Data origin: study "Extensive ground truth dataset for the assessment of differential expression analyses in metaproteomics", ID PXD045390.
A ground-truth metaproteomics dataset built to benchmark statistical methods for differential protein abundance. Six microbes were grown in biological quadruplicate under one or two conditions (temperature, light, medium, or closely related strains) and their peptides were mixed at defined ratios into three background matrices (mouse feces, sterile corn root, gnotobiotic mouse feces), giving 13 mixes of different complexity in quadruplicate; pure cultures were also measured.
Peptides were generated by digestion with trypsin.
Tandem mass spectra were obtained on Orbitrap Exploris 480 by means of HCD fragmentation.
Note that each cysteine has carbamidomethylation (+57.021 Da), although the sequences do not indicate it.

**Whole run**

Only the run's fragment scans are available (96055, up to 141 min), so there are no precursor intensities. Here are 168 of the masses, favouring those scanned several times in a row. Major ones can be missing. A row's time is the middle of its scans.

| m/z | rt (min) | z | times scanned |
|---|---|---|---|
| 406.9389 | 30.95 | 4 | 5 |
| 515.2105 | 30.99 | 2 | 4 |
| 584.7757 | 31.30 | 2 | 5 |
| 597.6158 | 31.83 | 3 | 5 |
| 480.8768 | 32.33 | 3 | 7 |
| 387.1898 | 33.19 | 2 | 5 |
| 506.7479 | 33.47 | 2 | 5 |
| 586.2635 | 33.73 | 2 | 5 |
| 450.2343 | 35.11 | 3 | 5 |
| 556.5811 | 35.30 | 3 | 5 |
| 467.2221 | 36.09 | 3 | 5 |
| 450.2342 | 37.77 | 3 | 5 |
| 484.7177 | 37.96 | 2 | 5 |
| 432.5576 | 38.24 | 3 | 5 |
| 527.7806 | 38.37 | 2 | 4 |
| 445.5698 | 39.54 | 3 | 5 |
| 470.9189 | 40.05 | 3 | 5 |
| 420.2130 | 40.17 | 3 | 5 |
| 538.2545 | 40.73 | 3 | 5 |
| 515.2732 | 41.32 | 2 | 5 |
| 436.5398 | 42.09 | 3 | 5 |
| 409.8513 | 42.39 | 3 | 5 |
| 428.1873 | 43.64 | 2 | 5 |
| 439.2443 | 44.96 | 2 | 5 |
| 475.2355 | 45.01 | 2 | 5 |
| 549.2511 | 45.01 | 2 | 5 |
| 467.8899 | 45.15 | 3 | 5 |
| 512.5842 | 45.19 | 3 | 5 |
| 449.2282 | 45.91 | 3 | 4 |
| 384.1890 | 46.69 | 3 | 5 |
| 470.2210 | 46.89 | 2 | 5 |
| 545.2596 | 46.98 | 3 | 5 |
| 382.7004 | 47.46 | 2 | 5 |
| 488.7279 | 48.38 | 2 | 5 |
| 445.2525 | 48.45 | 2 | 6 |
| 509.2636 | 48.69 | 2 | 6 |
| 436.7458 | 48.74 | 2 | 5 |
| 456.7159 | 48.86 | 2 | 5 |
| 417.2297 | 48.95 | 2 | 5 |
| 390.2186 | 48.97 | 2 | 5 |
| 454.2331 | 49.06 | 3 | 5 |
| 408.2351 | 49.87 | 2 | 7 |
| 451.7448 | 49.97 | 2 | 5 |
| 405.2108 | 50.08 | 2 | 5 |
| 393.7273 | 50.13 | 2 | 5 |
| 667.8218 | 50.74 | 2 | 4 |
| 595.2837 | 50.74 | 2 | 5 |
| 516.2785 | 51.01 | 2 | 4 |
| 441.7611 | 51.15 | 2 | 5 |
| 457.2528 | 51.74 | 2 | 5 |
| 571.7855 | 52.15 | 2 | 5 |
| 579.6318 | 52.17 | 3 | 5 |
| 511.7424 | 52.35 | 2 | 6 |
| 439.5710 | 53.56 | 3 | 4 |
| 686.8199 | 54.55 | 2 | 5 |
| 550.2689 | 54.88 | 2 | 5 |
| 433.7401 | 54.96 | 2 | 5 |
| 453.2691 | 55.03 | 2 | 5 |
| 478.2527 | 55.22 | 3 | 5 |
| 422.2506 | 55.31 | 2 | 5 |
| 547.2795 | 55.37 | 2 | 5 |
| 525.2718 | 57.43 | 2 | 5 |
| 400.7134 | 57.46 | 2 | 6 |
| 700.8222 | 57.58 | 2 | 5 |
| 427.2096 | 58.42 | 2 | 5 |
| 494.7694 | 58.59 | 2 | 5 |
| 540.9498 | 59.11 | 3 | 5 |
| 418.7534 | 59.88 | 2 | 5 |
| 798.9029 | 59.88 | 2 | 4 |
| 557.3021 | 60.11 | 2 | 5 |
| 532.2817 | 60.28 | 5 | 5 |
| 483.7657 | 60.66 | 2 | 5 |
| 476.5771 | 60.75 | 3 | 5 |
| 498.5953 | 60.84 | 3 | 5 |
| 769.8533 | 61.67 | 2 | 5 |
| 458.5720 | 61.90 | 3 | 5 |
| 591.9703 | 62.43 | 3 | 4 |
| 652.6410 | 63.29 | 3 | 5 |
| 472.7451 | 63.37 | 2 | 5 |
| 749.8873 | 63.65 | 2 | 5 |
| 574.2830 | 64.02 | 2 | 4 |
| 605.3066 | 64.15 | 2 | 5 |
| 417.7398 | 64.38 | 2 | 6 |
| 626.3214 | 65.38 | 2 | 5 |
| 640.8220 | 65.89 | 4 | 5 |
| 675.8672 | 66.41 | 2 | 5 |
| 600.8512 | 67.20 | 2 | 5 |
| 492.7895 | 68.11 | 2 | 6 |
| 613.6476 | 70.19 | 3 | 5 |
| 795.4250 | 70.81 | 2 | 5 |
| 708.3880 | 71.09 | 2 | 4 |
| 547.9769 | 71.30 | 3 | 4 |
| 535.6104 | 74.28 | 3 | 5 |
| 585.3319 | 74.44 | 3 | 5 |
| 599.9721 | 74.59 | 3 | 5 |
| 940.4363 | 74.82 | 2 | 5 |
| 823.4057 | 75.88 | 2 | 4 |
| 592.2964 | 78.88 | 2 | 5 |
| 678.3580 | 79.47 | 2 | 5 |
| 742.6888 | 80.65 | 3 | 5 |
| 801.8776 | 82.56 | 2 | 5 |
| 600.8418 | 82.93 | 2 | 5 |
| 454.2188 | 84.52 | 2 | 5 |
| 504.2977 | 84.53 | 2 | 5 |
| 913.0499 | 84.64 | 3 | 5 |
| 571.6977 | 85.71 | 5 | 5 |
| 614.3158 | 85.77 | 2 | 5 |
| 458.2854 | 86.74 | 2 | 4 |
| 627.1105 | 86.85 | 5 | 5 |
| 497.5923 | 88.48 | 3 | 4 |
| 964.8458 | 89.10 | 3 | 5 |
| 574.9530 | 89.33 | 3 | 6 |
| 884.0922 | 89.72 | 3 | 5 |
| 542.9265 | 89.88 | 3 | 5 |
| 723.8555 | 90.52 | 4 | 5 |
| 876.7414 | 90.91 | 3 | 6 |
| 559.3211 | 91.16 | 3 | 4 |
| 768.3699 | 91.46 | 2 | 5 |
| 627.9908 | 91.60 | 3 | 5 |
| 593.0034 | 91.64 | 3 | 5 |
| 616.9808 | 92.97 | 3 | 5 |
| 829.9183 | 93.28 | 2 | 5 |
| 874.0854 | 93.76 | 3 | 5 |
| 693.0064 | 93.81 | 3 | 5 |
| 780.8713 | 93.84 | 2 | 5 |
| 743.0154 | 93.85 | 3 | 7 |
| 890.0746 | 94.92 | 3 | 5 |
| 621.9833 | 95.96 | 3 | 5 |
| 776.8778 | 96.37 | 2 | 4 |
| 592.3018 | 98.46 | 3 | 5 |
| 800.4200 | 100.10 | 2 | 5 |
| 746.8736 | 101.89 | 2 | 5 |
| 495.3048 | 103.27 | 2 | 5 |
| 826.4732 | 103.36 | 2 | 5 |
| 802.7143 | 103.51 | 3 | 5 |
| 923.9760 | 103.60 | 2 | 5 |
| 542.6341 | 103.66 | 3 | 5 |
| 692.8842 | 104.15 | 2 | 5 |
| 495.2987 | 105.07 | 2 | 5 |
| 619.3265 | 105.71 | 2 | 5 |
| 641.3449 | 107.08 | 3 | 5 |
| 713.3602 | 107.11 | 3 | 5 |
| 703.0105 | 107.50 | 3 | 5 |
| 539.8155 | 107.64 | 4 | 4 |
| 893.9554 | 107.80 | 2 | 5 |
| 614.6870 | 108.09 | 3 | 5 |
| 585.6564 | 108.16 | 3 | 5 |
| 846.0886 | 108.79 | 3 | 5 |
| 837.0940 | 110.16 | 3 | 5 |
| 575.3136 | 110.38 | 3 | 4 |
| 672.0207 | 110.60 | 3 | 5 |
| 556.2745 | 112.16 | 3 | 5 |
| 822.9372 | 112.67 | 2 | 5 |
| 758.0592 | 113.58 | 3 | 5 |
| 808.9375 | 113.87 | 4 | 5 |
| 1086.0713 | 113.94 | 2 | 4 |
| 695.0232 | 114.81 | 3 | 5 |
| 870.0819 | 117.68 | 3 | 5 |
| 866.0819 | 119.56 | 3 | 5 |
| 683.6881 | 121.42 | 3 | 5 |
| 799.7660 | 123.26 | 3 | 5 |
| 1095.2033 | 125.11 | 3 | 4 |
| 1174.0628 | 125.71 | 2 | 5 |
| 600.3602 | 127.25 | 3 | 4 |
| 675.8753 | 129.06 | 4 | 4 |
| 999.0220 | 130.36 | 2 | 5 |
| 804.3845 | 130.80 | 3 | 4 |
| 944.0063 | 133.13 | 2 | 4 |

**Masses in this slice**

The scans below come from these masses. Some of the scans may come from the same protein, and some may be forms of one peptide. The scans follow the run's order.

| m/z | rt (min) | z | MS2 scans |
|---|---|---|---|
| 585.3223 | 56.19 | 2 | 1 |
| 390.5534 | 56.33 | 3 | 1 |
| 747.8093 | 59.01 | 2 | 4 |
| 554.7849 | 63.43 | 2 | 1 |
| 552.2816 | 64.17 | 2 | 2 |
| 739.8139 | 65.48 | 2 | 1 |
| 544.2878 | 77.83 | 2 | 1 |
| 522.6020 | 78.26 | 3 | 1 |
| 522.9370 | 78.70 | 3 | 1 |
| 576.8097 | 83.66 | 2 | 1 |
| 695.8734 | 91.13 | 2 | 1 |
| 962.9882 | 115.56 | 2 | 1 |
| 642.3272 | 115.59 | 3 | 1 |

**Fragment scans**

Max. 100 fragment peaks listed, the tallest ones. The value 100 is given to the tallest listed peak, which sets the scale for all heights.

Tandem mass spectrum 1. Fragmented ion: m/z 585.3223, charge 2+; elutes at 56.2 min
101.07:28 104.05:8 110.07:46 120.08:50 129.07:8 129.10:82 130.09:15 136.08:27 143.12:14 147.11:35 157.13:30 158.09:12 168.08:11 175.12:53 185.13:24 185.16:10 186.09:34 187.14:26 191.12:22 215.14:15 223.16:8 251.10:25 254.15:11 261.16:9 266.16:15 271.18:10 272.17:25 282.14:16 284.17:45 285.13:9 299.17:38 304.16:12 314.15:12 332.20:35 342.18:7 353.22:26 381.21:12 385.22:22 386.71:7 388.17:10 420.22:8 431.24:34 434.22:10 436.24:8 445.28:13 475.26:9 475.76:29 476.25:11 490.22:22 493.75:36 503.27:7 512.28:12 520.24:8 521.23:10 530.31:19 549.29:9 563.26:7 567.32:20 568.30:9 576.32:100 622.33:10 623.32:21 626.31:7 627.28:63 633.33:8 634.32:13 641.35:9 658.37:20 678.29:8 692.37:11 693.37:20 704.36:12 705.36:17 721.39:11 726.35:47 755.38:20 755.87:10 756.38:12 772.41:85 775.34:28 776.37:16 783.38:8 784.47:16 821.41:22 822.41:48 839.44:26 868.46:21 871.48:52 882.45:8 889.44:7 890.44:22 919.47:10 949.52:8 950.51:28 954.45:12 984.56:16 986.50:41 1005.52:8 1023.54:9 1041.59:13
First choice: QGLVNQVFHK
Confidence: firm
From: Ubiquinone/menaquinone biosynthesis C-methyltransferase UbiE (ubiE, Q1MME0, Rhizobium johnstonii)
Fragment assignments: a1+ 101.07, imm. H 110.07, imm. F 120.08, y1-H2O+ 129.10, y1-NH3+ 130.09, y1+ 147.11, a2+ 158.09, b2-H2O+ 168.08, b2+ 186.09, y2-H2O+ 266.16, a3+ 271.18, b3-NH3+ 282.14, y2+ 284.17, b3+ 299.17, VNQ internal 342.18, b4-NH3+ 381.21, y6++ 386.71, y3+ 431.24, y7++ 436.24, b9-H2O++ 503.27, b5+ 512.28, y4+ 530.31, precursor-H2O++ 576.32, b6-H2O+ 622.33, b6-NH3+ 623.32, y5-NH3+ 641.35, y5+ 658.37, b7-H2O+ 721.39, y6-NH3+ 755.38, y6+ 772.41, b8-H2O+ 868.46, y7+ 871.48, y8+ 984.56, b9-H2O+ 1005.52, b9+ 1023.54, y9+ 1041.59
Likely also present: AGIEHIKVEPDEAGMR [z=3] - b2+ 129.07, y1+ 175.12, y4+ 434.22, y5+ 563.26, y6+ 678.29, y7+ 775.34

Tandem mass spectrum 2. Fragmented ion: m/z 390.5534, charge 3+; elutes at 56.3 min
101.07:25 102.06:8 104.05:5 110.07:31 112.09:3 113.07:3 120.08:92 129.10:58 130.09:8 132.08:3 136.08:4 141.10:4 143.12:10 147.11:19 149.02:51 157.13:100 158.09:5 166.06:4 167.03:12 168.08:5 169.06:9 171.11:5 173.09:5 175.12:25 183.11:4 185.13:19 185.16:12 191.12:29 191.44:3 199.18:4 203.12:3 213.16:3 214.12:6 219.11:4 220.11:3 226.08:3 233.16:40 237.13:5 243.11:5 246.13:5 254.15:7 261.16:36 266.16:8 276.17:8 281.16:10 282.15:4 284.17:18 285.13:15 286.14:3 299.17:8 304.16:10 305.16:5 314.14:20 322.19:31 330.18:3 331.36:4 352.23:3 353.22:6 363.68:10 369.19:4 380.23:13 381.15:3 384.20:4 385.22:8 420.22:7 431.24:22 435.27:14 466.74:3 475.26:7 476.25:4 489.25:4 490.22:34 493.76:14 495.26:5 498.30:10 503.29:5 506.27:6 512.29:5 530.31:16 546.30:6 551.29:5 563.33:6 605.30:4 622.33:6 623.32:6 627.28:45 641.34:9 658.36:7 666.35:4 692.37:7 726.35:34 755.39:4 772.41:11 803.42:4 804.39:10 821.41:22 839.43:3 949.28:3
Same neutral mass as scan 1, at another charge and at about the same time. Recurring here: that scan's b3+, y1+, y2+, y3+, y4+, y5+ and y6+.
First choice: QGLVNQVFHK
Confidence: firm
From: Ubiquinone/menaquinone biosynthesis C-methyltransferase UbiE (ubiE, Q1MME0, Rhizobium johnstonii)
Fragment assignments: a1+ 101.07, imm. H 110.07, imm. F 120.08, y1-H2O+ 129.10, y1-NH3+ 130.09, y1+ 147.11, a2+ 158.09, b2-H2O+ 168.08, b2-NH3+ 169.06, y2-H2O+ 266.16, b3-H2O+ 281.16, b3-NH3+ 282.15, y2+ 284.17, b3+ 299.17, b4-H2O+ 380.23, y3+ 431.24, b5-NH3+ 495.26, b5+ 512.29, y4+ 530.31, b6-H2O+ 622.33, b6-NH3+ 623.32, y5-NH3+ 641.34, y5+ 658.36, y6-NH3+ 755.39, y6+ 772.41
Likely also present: AFKEEQIFR [z=3] - y1+ 175.12, b2+ 219.11, y2+ 322.19, y3+ 435.27, b4+ 476.25, y4+ 563.33, b5+ 605.30, y5+ 692.37, y6+ 821.41

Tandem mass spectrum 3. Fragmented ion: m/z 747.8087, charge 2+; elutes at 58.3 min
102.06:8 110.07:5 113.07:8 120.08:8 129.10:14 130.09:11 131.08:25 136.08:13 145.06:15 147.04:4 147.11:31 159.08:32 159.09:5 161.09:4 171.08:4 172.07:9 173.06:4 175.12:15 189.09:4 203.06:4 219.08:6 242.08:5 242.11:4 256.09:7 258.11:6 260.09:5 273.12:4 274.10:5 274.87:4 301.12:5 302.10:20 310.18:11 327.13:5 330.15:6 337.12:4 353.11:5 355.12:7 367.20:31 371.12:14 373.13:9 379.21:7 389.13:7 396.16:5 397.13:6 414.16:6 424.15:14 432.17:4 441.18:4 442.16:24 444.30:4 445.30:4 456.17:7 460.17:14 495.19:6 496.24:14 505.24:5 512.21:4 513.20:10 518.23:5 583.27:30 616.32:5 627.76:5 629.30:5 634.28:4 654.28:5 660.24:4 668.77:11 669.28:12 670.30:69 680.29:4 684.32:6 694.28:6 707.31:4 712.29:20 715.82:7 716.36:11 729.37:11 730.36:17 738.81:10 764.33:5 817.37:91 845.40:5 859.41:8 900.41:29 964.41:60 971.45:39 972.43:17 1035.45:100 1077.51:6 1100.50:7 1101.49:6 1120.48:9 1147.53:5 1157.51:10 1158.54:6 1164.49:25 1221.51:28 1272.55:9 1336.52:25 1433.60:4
First choice: TSADGGM(+15.99)ETSYGFR
Confidence: good
From: Ubiquinone/menaquinone biosynthesis C-methyltransferase UbiE (ubiE, Q1MME0, Rhizobium johnstonii)
Fragment assignments: imm. E 102.06, imm. F 120.08, imm. Y 136.08, a2+ 161.09, b2-H2O+ 171.08, y1+ 175.12, b2+ 189.09, b3-H2O+ 242.11, y3+ 379.21, b5-H2O+ 414.16, b5+ 432.17, y5+ 629.30, precursor-CH4SO++ 715.82, y6+ 730.36, precursor-H2O++ 738.81, y7+ 859.41, y10+ 1120.48
Likely also present: ASNGEAM(+15.99)FSSEGYK [z=2] - y1+ 147.11, b2+ 159.08, b3+ 273.12, y2+ 310.18, y3+ 367.20, y4+ 496.24, y5+ 583.27, y6+ 670.30, y7+ 817.37, y8+ 964.41, y9+ 1035.45, y10+ 1164.49, y11+ 1221.51

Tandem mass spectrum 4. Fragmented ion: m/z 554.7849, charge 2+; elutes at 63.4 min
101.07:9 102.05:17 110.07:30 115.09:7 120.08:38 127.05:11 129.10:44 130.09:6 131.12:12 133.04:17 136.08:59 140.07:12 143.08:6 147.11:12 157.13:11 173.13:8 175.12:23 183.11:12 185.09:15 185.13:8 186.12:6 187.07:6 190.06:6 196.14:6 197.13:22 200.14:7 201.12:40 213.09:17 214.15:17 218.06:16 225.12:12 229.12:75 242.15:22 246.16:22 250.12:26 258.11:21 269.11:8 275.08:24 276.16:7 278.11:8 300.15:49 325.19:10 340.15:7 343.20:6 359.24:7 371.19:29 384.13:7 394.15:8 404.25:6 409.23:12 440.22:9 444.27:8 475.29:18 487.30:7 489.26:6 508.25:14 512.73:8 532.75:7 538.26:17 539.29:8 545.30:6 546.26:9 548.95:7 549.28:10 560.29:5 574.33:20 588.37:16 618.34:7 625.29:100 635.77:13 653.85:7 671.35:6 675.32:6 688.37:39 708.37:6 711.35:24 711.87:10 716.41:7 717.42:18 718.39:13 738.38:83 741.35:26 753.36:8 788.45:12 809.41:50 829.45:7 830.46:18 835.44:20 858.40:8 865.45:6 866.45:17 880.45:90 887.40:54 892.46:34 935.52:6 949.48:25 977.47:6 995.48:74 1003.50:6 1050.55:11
First choice: IDAALSEAYR
Confidence: firm
From: Ubiquinone/menaquinone biosynthesis C-methyltransferase UbiE (ubiE, Q1MME0, Rhizobium johnstonii)
Fragment assignments: imm. E 102.05, imm. Y 136.08, y1+ 175.12, a2+ 201.12, b2+ 229.12, DAA internal 258.11, b3+ 300.15, b4+ 371.19, y4+ 538.26, y5+ 625.29, y6+ 738.38, y7+ 809.41, y8+ 880.45, y9-H2O+ 977.47, y9+ 995.48
Likely also present: QLDAGKDFAELAKEK [z=3] - y1+ 147.11, b2+ 242.15, y2+ 276.16, y3+ 404.25, y4+ 475.29, y5+ 588.37, y7+ 788.45, y8+ 935.52, y9+ 1050.55

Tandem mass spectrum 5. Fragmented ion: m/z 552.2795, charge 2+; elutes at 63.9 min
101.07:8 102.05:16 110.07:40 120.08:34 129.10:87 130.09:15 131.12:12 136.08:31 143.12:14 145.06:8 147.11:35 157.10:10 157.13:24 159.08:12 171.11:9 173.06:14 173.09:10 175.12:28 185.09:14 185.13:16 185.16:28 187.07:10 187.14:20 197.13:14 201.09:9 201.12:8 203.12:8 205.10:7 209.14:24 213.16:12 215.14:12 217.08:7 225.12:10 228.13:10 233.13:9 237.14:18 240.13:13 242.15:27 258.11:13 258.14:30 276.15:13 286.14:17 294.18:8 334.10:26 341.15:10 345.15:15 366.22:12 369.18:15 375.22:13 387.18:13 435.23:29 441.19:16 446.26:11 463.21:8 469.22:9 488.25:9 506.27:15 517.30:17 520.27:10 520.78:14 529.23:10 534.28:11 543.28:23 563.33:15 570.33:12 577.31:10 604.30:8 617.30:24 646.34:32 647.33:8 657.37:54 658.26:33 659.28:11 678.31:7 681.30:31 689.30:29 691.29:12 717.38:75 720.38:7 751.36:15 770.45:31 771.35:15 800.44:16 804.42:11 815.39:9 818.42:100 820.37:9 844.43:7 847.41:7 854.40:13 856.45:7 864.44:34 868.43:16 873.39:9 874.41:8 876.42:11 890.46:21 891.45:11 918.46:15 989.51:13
First choice: DAM(+15.99)ISALNPR
Confidence: good
From: Ubiquinone/menaquinone biosynthesis C-methyltransferase UbiE (ubiE, Q1MME0, Rhizobium johnstonii)
Fragment assignments: a2+ 159.08, y1+ 175.12, b2+ 187.07, b3+ 334.10, precursor-H2O++ 543.28, y5+ 570.33, y6+ 657.37, y7+ 770.45

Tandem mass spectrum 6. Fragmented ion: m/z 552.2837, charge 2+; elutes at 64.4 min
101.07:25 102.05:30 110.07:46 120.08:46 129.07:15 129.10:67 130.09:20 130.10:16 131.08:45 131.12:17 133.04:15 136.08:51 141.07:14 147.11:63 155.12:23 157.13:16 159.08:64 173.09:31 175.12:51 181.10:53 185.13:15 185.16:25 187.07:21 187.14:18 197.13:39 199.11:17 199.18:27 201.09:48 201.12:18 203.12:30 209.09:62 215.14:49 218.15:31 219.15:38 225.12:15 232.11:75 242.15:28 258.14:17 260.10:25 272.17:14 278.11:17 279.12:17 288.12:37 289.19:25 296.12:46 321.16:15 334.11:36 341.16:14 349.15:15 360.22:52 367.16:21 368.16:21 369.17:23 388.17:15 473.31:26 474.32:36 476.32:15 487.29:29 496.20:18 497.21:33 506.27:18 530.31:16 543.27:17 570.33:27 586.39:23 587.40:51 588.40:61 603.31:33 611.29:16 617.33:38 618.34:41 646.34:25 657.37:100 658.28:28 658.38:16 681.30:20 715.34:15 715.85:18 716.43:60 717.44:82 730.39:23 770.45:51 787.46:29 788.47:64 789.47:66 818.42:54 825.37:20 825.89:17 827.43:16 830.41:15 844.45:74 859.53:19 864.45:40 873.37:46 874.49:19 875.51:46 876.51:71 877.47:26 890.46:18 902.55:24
The same precursor as scan 5. The peaks in common include scan 5's b2+, b3+, y1+, y5+, y6+ and y7+.
First choice: DAM(+15.99)ISALNPR
Confidence: good
From: Ubiquinone/menaquinone biosynthesis C-methyltransferase UbiE (ubiE, Q1MME0, Rhizobium johnstonii)
Fragment assignments: a2+ 159.08, y1+ 175.12, b2+ 187.07, y2+ 272.17, b3+ 334.11, precursor-H2O++ 543.27, y5+ 570.33, y6+ 657.37, y7+ 770.45

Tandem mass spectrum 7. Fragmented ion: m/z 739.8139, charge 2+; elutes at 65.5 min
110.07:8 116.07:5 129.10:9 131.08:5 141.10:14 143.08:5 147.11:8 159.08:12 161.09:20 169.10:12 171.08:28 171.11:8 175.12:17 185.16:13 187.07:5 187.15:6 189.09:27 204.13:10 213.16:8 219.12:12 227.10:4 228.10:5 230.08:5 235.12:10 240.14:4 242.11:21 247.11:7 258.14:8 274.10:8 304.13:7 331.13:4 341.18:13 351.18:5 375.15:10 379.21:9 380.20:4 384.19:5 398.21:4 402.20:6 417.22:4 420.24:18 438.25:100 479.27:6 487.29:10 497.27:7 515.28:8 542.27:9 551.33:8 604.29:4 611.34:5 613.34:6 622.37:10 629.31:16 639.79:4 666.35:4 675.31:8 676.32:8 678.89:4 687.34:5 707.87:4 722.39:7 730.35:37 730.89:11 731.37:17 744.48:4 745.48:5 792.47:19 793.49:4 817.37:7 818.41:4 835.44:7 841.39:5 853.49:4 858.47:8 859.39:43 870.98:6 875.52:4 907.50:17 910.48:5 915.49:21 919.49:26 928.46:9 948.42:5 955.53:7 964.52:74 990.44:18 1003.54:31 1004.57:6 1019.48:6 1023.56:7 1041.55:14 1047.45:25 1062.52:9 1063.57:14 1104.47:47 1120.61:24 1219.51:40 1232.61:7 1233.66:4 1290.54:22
Compared with scan 3, this peptide measures about 15.99 Da lighter. Shared peaks include that scan's b2+, y1+, y3+, y5+, y6+ and y7+. Moved by the same mass: that scan's y10+ to 1104.47.
First choice: TSADGGMETSYGFR
Confidence: firm
From: Ubiquinone/menaquinone biosynthesis C-methyltransferase UbiE (ubiE, Q1MME0, Rhizobium johnstonii)
Fragment assignments: a2+ 161.09, b2-H2O+ 171.08, y1+ 175.12, b2+ 189.09, DGG internal 230.08, b3-H2O+ 242.11, SAD internal 274.10, b4+ 375.15, y3+ 379.21, y4+ 542.27, y5+ 629.31, y6+ 730.35, y7+ 859.39, y8+ 990.44, y9+ 1047.45, y10+ 1104.47, y11+ 1219.51, y12+ 1290.54

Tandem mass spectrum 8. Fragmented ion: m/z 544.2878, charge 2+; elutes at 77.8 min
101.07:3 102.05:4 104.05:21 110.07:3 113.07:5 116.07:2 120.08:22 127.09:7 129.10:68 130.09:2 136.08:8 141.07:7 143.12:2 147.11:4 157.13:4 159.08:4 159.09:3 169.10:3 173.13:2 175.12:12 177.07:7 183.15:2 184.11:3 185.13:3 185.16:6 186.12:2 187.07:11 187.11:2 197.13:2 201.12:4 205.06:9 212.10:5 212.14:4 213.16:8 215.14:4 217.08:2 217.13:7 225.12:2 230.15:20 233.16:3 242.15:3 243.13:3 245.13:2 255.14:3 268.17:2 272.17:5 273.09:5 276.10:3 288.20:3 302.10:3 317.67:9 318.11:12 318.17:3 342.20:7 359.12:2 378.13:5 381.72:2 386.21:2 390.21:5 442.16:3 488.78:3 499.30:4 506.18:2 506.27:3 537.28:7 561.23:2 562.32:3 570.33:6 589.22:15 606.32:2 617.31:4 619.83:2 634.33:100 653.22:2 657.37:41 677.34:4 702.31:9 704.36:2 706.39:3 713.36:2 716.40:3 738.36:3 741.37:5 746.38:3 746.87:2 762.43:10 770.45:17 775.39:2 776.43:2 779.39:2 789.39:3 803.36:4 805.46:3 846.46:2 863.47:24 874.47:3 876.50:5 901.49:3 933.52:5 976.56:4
Compared with scan 5, the neutral mass is about 15.98 Da lighter. Shared peaks include scan 5's b2+, y1+, y5+, y6+ and y7+.
First choice: DAMISALNPR
Confidence: good
From: Ubiquinone/menaquinone biosynthesis C-methyltransferase UbiE (ubiE, Q1MME0, Rhizobium johnstonii)
Fragment assignments: imm. M 104.05, a2+ 159.08, y1+ 175.12, b2+ 187.07, y2-NH3+ 255.14, y2+ 272.17, b3+ 318.11, y3+ 386.21, y4+ 499.30, y5+ 570.33, y6+ 657.37, y7+ 770.45, y8+ 901.49
Likely also present: M(+15.99)GADDFITKPFSQR [z=3] - b2+ 205.06, b3+ 276.10, y3+ 390.21, y4+ 537.28, y5+ 634.33, b6+ 653.22, y6+ 762.43, y7+ 863.47, y8+ 976.56

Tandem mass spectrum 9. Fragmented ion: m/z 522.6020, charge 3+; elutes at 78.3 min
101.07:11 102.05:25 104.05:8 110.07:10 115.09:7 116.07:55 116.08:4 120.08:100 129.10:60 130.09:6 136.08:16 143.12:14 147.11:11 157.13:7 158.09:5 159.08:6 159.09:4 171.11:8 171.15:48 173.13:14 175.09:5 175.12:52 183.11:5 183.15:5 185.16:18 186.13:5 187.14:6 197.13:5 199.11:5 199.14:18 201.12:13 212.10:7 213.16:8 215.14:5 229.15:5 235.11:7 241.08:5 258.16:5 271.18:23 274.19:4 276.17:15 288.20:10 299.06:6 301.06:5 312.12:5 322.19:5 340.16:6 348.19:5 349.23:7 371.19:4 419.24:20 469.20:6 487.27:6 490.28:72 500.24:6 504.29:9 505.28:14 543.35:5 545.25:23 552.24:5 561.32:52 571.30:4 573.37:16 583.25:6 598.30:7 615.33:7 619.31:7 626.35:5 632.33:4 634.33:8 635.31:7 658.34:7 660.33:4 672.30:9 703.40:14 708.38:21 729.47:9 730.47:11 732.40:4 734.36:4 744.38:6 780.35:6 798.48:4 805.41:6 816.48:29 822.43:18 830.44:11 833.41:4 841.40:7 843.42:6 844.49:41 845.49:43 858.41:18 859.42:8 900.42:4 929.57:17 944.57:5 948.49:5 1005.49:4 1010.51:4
First choice: KFPNQENFAAMIR
Confidence: firm
From: Ubiquinone/menaquinone biosynthesis C-methyltransferase UbiE (ubiE, Q1MME0, Rhizobium johnstonii)
Fragment assignments: imm. Q 101.07, imm. E 102.05, imm. M 104.05, imm. F 120.08, y1-NH3+ 158.09, y1+ 175.12, b2-H2O+ 258.16, y2-NH3+ 271.18, b2+ 276.17, y2+ 288.20, PNQ internal 340.16, y3+ 419.24, PNQE internal 469.20, b4+ 487.27, y4+ 490.28, y5+ 561.32, PNQEN internal 583.25, b5-NH3+ 598.30, b5+ 615.33, y6+ 708.38, y7-NH3+ 805.41, y7+ 822.43, b7+ 858.41, b8+ 1005.49

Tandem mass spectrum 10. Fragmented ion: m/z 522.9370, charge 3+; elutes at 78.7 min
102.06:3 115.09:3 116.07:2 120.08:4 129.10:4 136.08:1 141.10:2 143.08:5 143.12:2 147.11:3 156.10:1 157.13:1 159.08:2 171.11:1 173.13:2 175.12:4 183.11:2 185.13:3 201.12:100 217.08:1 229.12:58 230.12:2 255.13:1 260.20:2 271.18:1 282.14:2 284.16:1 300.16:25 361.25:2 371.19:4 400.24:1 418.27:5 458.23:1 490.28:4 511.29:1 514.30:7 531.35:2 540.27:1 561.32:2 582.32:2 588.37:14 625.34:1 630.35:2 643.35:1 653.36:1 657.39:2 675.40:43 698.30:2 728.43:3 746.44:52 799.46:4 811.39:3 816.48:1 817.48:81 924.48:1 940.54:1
First choice: KFPNQENFAAMIR selected as M+1
Confidence: tentative
From: Ubiquinone/menaquinone biosynthesis C-methyltransferase UbiE (ubiE, Q1MME0, Rhizobium johnstonii), if the peptide is right
Fragment assignments: imm. E 102.06, imm. F 120.08, y1+ 175.12, y2-NH3+ 271.18, y4+ 490.28, y9++ 540.27, y5+ 561.32

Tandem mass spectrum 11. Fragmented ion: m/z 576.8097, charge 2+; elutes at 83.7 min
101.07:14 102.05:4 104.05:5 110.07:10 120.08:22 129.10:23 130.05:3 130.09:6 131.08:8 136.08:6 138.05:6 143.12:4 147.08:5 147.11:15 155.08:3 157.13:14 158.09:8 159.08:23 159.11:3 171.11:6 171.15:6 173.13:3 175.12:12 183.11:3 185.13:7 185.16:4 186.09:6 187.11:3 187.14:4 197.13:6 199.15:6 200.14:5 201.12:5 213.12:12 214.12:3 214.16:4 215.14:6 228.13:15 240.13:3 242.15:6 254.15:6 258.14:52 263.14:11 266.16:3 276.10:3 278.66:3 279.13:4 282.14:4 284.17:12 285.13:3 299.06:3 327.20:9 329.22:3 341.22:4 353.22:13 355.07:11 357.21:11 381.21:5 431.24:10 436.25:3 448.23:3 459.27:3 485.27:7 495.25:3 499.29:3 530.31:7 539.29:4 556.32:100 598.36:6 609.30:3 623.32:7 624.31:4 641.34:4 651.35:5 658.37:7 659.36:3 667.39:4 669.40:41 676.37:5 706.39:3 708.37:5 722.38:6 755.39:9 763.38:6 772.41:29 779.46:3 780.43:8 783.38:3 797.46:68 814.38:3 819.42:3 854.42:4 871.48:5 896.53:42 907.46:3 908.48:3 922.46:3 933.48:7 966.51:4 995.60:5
Compared with scan 1, this peptide measures about 17.03 Da lighter. Recurring here: scan 1's y1+, y2+, y3+, y4+, y5+, y6+ and y7+. Shifted by that mass: scan 1's b3+ to 282.14, b5+ to 495.25.
First choice: (-17.03)-QGLVNQVFHK
Confidence: firm
From: Ubiquinone/menaquinone biosynthesis C-methyltransferase UbiE (ubiE, Q1MME0, Rhizobium johnstonii)
Fragment assignments: imm. Q 101.07, imm. H 110.07, imm. F 120.08, y1-H2O+ 129.10, y1-NH3+ 130.09, y1+ 147.11, a3+ 254.15, y2-H2O+ 266.16, b3+ 282.14, y2+ 284.17, a4+ 353.22, b4+ 381.21, y3+ 431.24, b5+ 495.25, y4+ 530.31, y5-NH3+ 641.34, y5+ 658.37, b7+ 722.38, y6-NH3+ 755.39, y6+ 772.41, y7+ 871.48
Likely also present: SAVVQLPGLNR [z=2] - b2+ 159.08, y1+ 175.12, b3+ 258.14, b4+ 357.21, y4+ 459.27, b5+ 485.27, y5+ 556.32, y6+ 669.40, y7+ 797.46, y8+ 896.53, y9+ 995.60

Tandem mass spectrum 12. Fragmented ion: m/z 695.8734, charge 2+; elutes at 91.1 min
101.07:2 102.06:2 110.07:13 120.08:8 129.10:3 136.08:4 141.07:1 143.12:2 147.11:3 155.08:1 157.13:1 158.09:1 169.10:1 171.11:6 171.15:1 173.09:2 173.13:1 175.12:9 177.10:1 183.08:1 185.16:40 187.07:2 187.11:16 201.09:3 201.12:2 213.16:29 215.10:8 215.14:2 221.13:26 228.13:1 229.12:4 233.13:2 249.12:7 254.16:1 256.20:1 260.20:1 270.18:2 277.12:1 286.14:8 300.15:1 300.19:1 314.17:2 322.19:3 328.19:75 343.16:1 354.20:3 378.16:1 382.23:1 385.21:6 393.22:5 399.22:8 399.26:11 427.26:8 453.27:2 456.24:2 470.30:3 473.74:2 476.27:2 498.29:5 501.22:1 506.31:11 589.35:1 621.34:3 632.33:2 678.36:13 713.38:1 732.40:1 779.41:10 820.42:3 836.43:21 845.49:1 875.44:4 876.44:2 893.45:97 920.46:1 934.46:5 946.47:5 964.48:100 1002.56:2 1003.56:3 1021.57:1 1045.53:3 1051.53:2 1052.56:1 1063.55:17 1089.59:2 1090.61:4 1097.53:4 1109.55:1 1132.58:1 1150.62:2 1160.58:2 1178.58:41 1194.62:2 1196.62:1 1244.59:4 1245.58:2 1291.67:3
First choice: VLDVAGGTGDIAFR
Confidence: firm
From: Ubiquinone/menaquinone biosynthesis C-methyltransferase UbiE (ubiE, Q1MME0, Rhizobium johnstonii)
Fragment assignments: imm. F 120.08, VA-CO internal 143.12, y1-NH3+ 158.09, VA internal 171.11, y1+ 175.12, a2+ 185.16, DV-CO internal 187.11, LD-CO internal 201.12, b2+ 213.16, DV internal 215.10, VAG internal 228.13, LD internal 229.12, DVA internal 286.14, DIA internal 300.15, a3+ 300.19, y2+ 322.19, b3+ 328.19, DVAG internal 343.16, y3+ 393.22, a4+ 399.26, b4+ 427.26, a5+ 470.30, y10-H2O++ 473.74, b5+ 498.29, y4+ 506.31, y5+ 621.34, y6+ 678.36, b8+ 713.38, y7+ 779.41, y8+ 836.43, y9-H2O+ 875.44, y9+ 893.45, y10-H2O+ 946.47, y10+ 964.48, y11+ 1063.55, y12-H2O+ 1160.58, y12+ 1178.58, y13+ 1291.67
Likely also present: TFEALEGANRPIVHFYNSTSELQR [z=4] - b2+ 249.12, b3+ 378.16, y5+ 632.33, y7+ 820.42, y8+ 934.46, y10+ 1244.59

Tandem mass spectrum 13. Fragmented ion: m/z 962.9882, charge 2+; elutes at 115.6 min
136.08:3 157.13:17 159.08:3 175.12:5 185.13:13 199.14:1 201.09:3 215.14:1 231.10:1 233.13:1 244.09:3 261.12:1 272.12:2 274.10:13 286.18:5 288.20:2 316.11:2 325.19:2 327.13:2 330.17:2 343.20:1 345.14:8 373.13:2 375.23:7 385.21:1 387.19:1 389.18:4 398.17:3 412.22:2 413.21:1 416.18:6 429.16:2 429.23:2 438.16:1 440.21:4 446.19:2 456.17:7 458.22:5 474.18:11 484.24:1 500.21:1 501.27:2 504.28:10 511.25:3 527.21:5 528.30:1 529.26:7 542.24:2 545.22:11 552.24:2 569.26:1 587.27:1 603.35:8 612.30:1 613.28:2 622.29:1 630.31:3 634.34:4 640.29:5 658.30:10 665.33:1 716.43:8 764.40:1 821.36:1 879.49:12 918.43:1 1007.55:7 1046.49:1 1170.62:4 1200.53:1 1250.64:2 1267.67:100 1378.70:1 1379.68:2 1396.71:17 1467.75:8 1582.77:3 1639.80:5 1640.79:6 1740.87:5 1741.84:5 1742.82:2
First choice: AITGDAEPYQYLVESIR
Confidence: firm
From: Ubiquinone/menaquinone biosynthesis C-methyltransferase UbiE (ubiE, Q1MME0, Rhizobium johnstonii)
Fragment assignments: imm. Y 136.08, a2+ 157.13, TG internal 159.08, y1+ 175.12, b2+ 185.13, AE internal 201.09, IT internal 215.14, PY-CO internal 233.13, GDA internal 244.09, PY internal 261.12, TGD internal 274.10, b3+ 286.18, y2+ 288.20, DAE internal 316.11, b4-H2O+ 325.19, ESI internal 330.17, b4+ 343.20, TGDA internal 345.14, y3+ 375.23, ITGD internal 387.19, PYQ internal 389.18, LVES internal 429.23, b5-H2O+ 440.21, b5+ 458.22, a6+ 501.27, y4+ 504.28, b6-H2O+ 511.25, b6+ 529.26, PYQY internal 552.24, y5+ 603.35, a7+ 630.31, y10++ 634.34, b7-H2O+ 640.29, b7+ 658.30, PYQYL internal 665.33, y6+ 716.43, PYQYLV internal 764.40, y7+ 879.49, b9+ 918.43, y8+ 1007.55, y9+ 1170.62, y10-NH3+ 1250.64, y10+ 1267.67, y11-H2O+ 1378.70, y11-NH3+ 1379.68, y11+ 1396.71, y12+ 1467.75, y13+ 1582.77, y14+ 1639.80, y14+ 13C 1640.79

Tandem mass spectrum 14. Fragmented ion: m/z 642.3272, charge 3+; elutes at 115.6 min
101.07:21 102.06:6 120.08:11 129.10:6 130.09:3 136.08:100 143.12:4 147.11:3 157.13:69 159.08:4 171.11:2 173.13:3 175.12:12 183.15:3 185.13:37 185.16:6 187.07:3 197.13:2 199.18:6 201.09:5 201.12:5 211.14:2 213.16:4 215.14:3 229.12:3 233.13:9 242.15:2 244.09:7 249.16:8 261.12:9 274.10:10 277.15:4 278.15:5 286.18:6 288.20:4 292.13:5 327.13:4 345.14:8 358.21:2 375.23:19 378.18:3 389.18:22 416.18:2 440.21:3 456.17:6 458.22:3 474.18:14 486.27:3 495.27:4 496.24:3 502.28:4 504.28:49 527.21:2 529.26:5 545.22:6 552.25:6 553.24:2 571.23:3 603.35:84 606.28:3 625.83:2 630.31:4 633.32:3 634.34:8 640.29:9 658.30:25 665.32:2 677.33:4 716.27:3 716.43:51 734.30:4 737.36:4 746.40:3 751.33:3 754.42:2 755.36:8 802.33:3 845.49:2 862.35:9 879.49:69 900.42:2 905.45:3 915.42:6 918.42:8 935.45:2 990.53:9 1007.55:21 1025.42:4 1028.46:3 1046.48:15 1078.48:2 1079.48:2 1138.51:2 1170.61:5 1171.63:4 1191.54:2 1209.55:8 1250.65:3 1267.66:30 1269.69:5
Same neutral mass as scan 13, at another charge and at about the same time. Recurring here: that scan's y4+, y5+, y6+, y7+, y8+, y9+, y10+ and y10++.
First choice: AITGDAEPYQYLVESIR
Confidence: firm
From: Ubiquinone/menaquinone biosynthesis C-methyltransferase UbiE (ubiE, Q1MME0, Rhizobium johnstonii)
Fragment assignments: imm. Q 101.07, imm. E 102.06, imm. Y 136.08, a2+ 157.13, TG internal 159.08, SI-CO internal 173.13, y1+ 175.12, b2+ 185.13, LV-CO internal 185.16, DA internal 187.07, IT-H2O internal 197.13, AE internal 201.09, SI internal 201.12, LV internal 213.16, IT internal 215.14, VE internal 229.12, PY-CO internal 233.13, GDA internal 244.09, YL-CO internal 249.16, PY internal 261.12, TGD internal 274.10, YL internal 277.15, b3+ 286.18, y2+ 288.20, YQ internal 292.13, TGDA internal 345.14, y3-NH3+ 358.21, y3+ 375.23, PYQ internal 389.18, b5-H2O+ 440.21, b5+ 458.22, y4-H2O+ 486.27, y8-H2O++ 495.27, y4+ 504.28, b6+ 529.26, PYQY internal 552.25, y5+ 603.35, y10-NH3++ 625.83, a7+ 630.31, y10++ 634.34, b7-H2O+ 640.29, b7+ 658.30, y6+ 716.43, b8+ 755.36, y7+ 879.49, b9+ 918.42, y8-NH3+ 990.53, y8+ 1007.55, b10-H2O+ 1028.46, b10+ 1046.48, y9+ 1170.61, b11-H2O+ 1191.54, b11+ 1209.55, y10-NH3+ 1250.65, y10+ 1267.66

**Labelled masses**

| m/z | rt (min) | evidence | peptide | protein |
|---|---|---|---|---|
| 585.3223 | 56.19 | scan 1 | QGLVNQVFHK | ubiE |
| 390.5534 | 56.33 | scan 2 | QGLVNQVFHK | ubiE |
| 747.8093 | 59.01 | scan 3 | TSADGGM(+15.99)ETSYGFR | ubiE |
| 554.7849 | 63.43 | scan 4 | IDAALSEAYR | ubiE |
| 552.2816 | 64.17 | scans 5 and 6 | DAM(+15.99)ISALNPR | ubiE |
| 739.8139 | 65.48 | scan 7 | TSADGGMETSYGFR | ubiE |
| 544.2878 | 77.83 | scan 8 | DAMISALNPR | ubiE |
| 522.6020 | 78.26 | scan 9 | KFPNQENFAAMIR | ubiE |
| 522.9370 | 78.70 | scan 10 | KFPNQENFAAMIR selected as M+1 (uncertain) | ubiE, if the peptide is right |
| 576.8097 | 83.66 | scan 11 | (-17.03)-QGLVNQVFHK | ubiE |
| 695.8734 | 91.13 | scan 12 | VLDVAGGTGDIAFR | ubiE |
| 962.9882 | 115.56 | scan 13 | AITGDAEPYQYLVESIR | ubiE |
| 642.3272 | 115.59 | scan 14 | AITGDAEPYQYLVESIR | ubiE |

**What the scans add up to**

- Scans 1, 2, 3, 4, 5, 6, 7, 8, 9, 11, 12, 13 and 14: 7 peptides of Ubiquinone/menaquinone biosynthesis C-methyltransferase UbiE (ubiE, Q1MME0, Rhizobium johnstonii). These scans cover residues 6-19, 27-36, 58-67, 74-87, 156-165 and 204-233 of its 258 residues. Scan 10 may belong here too.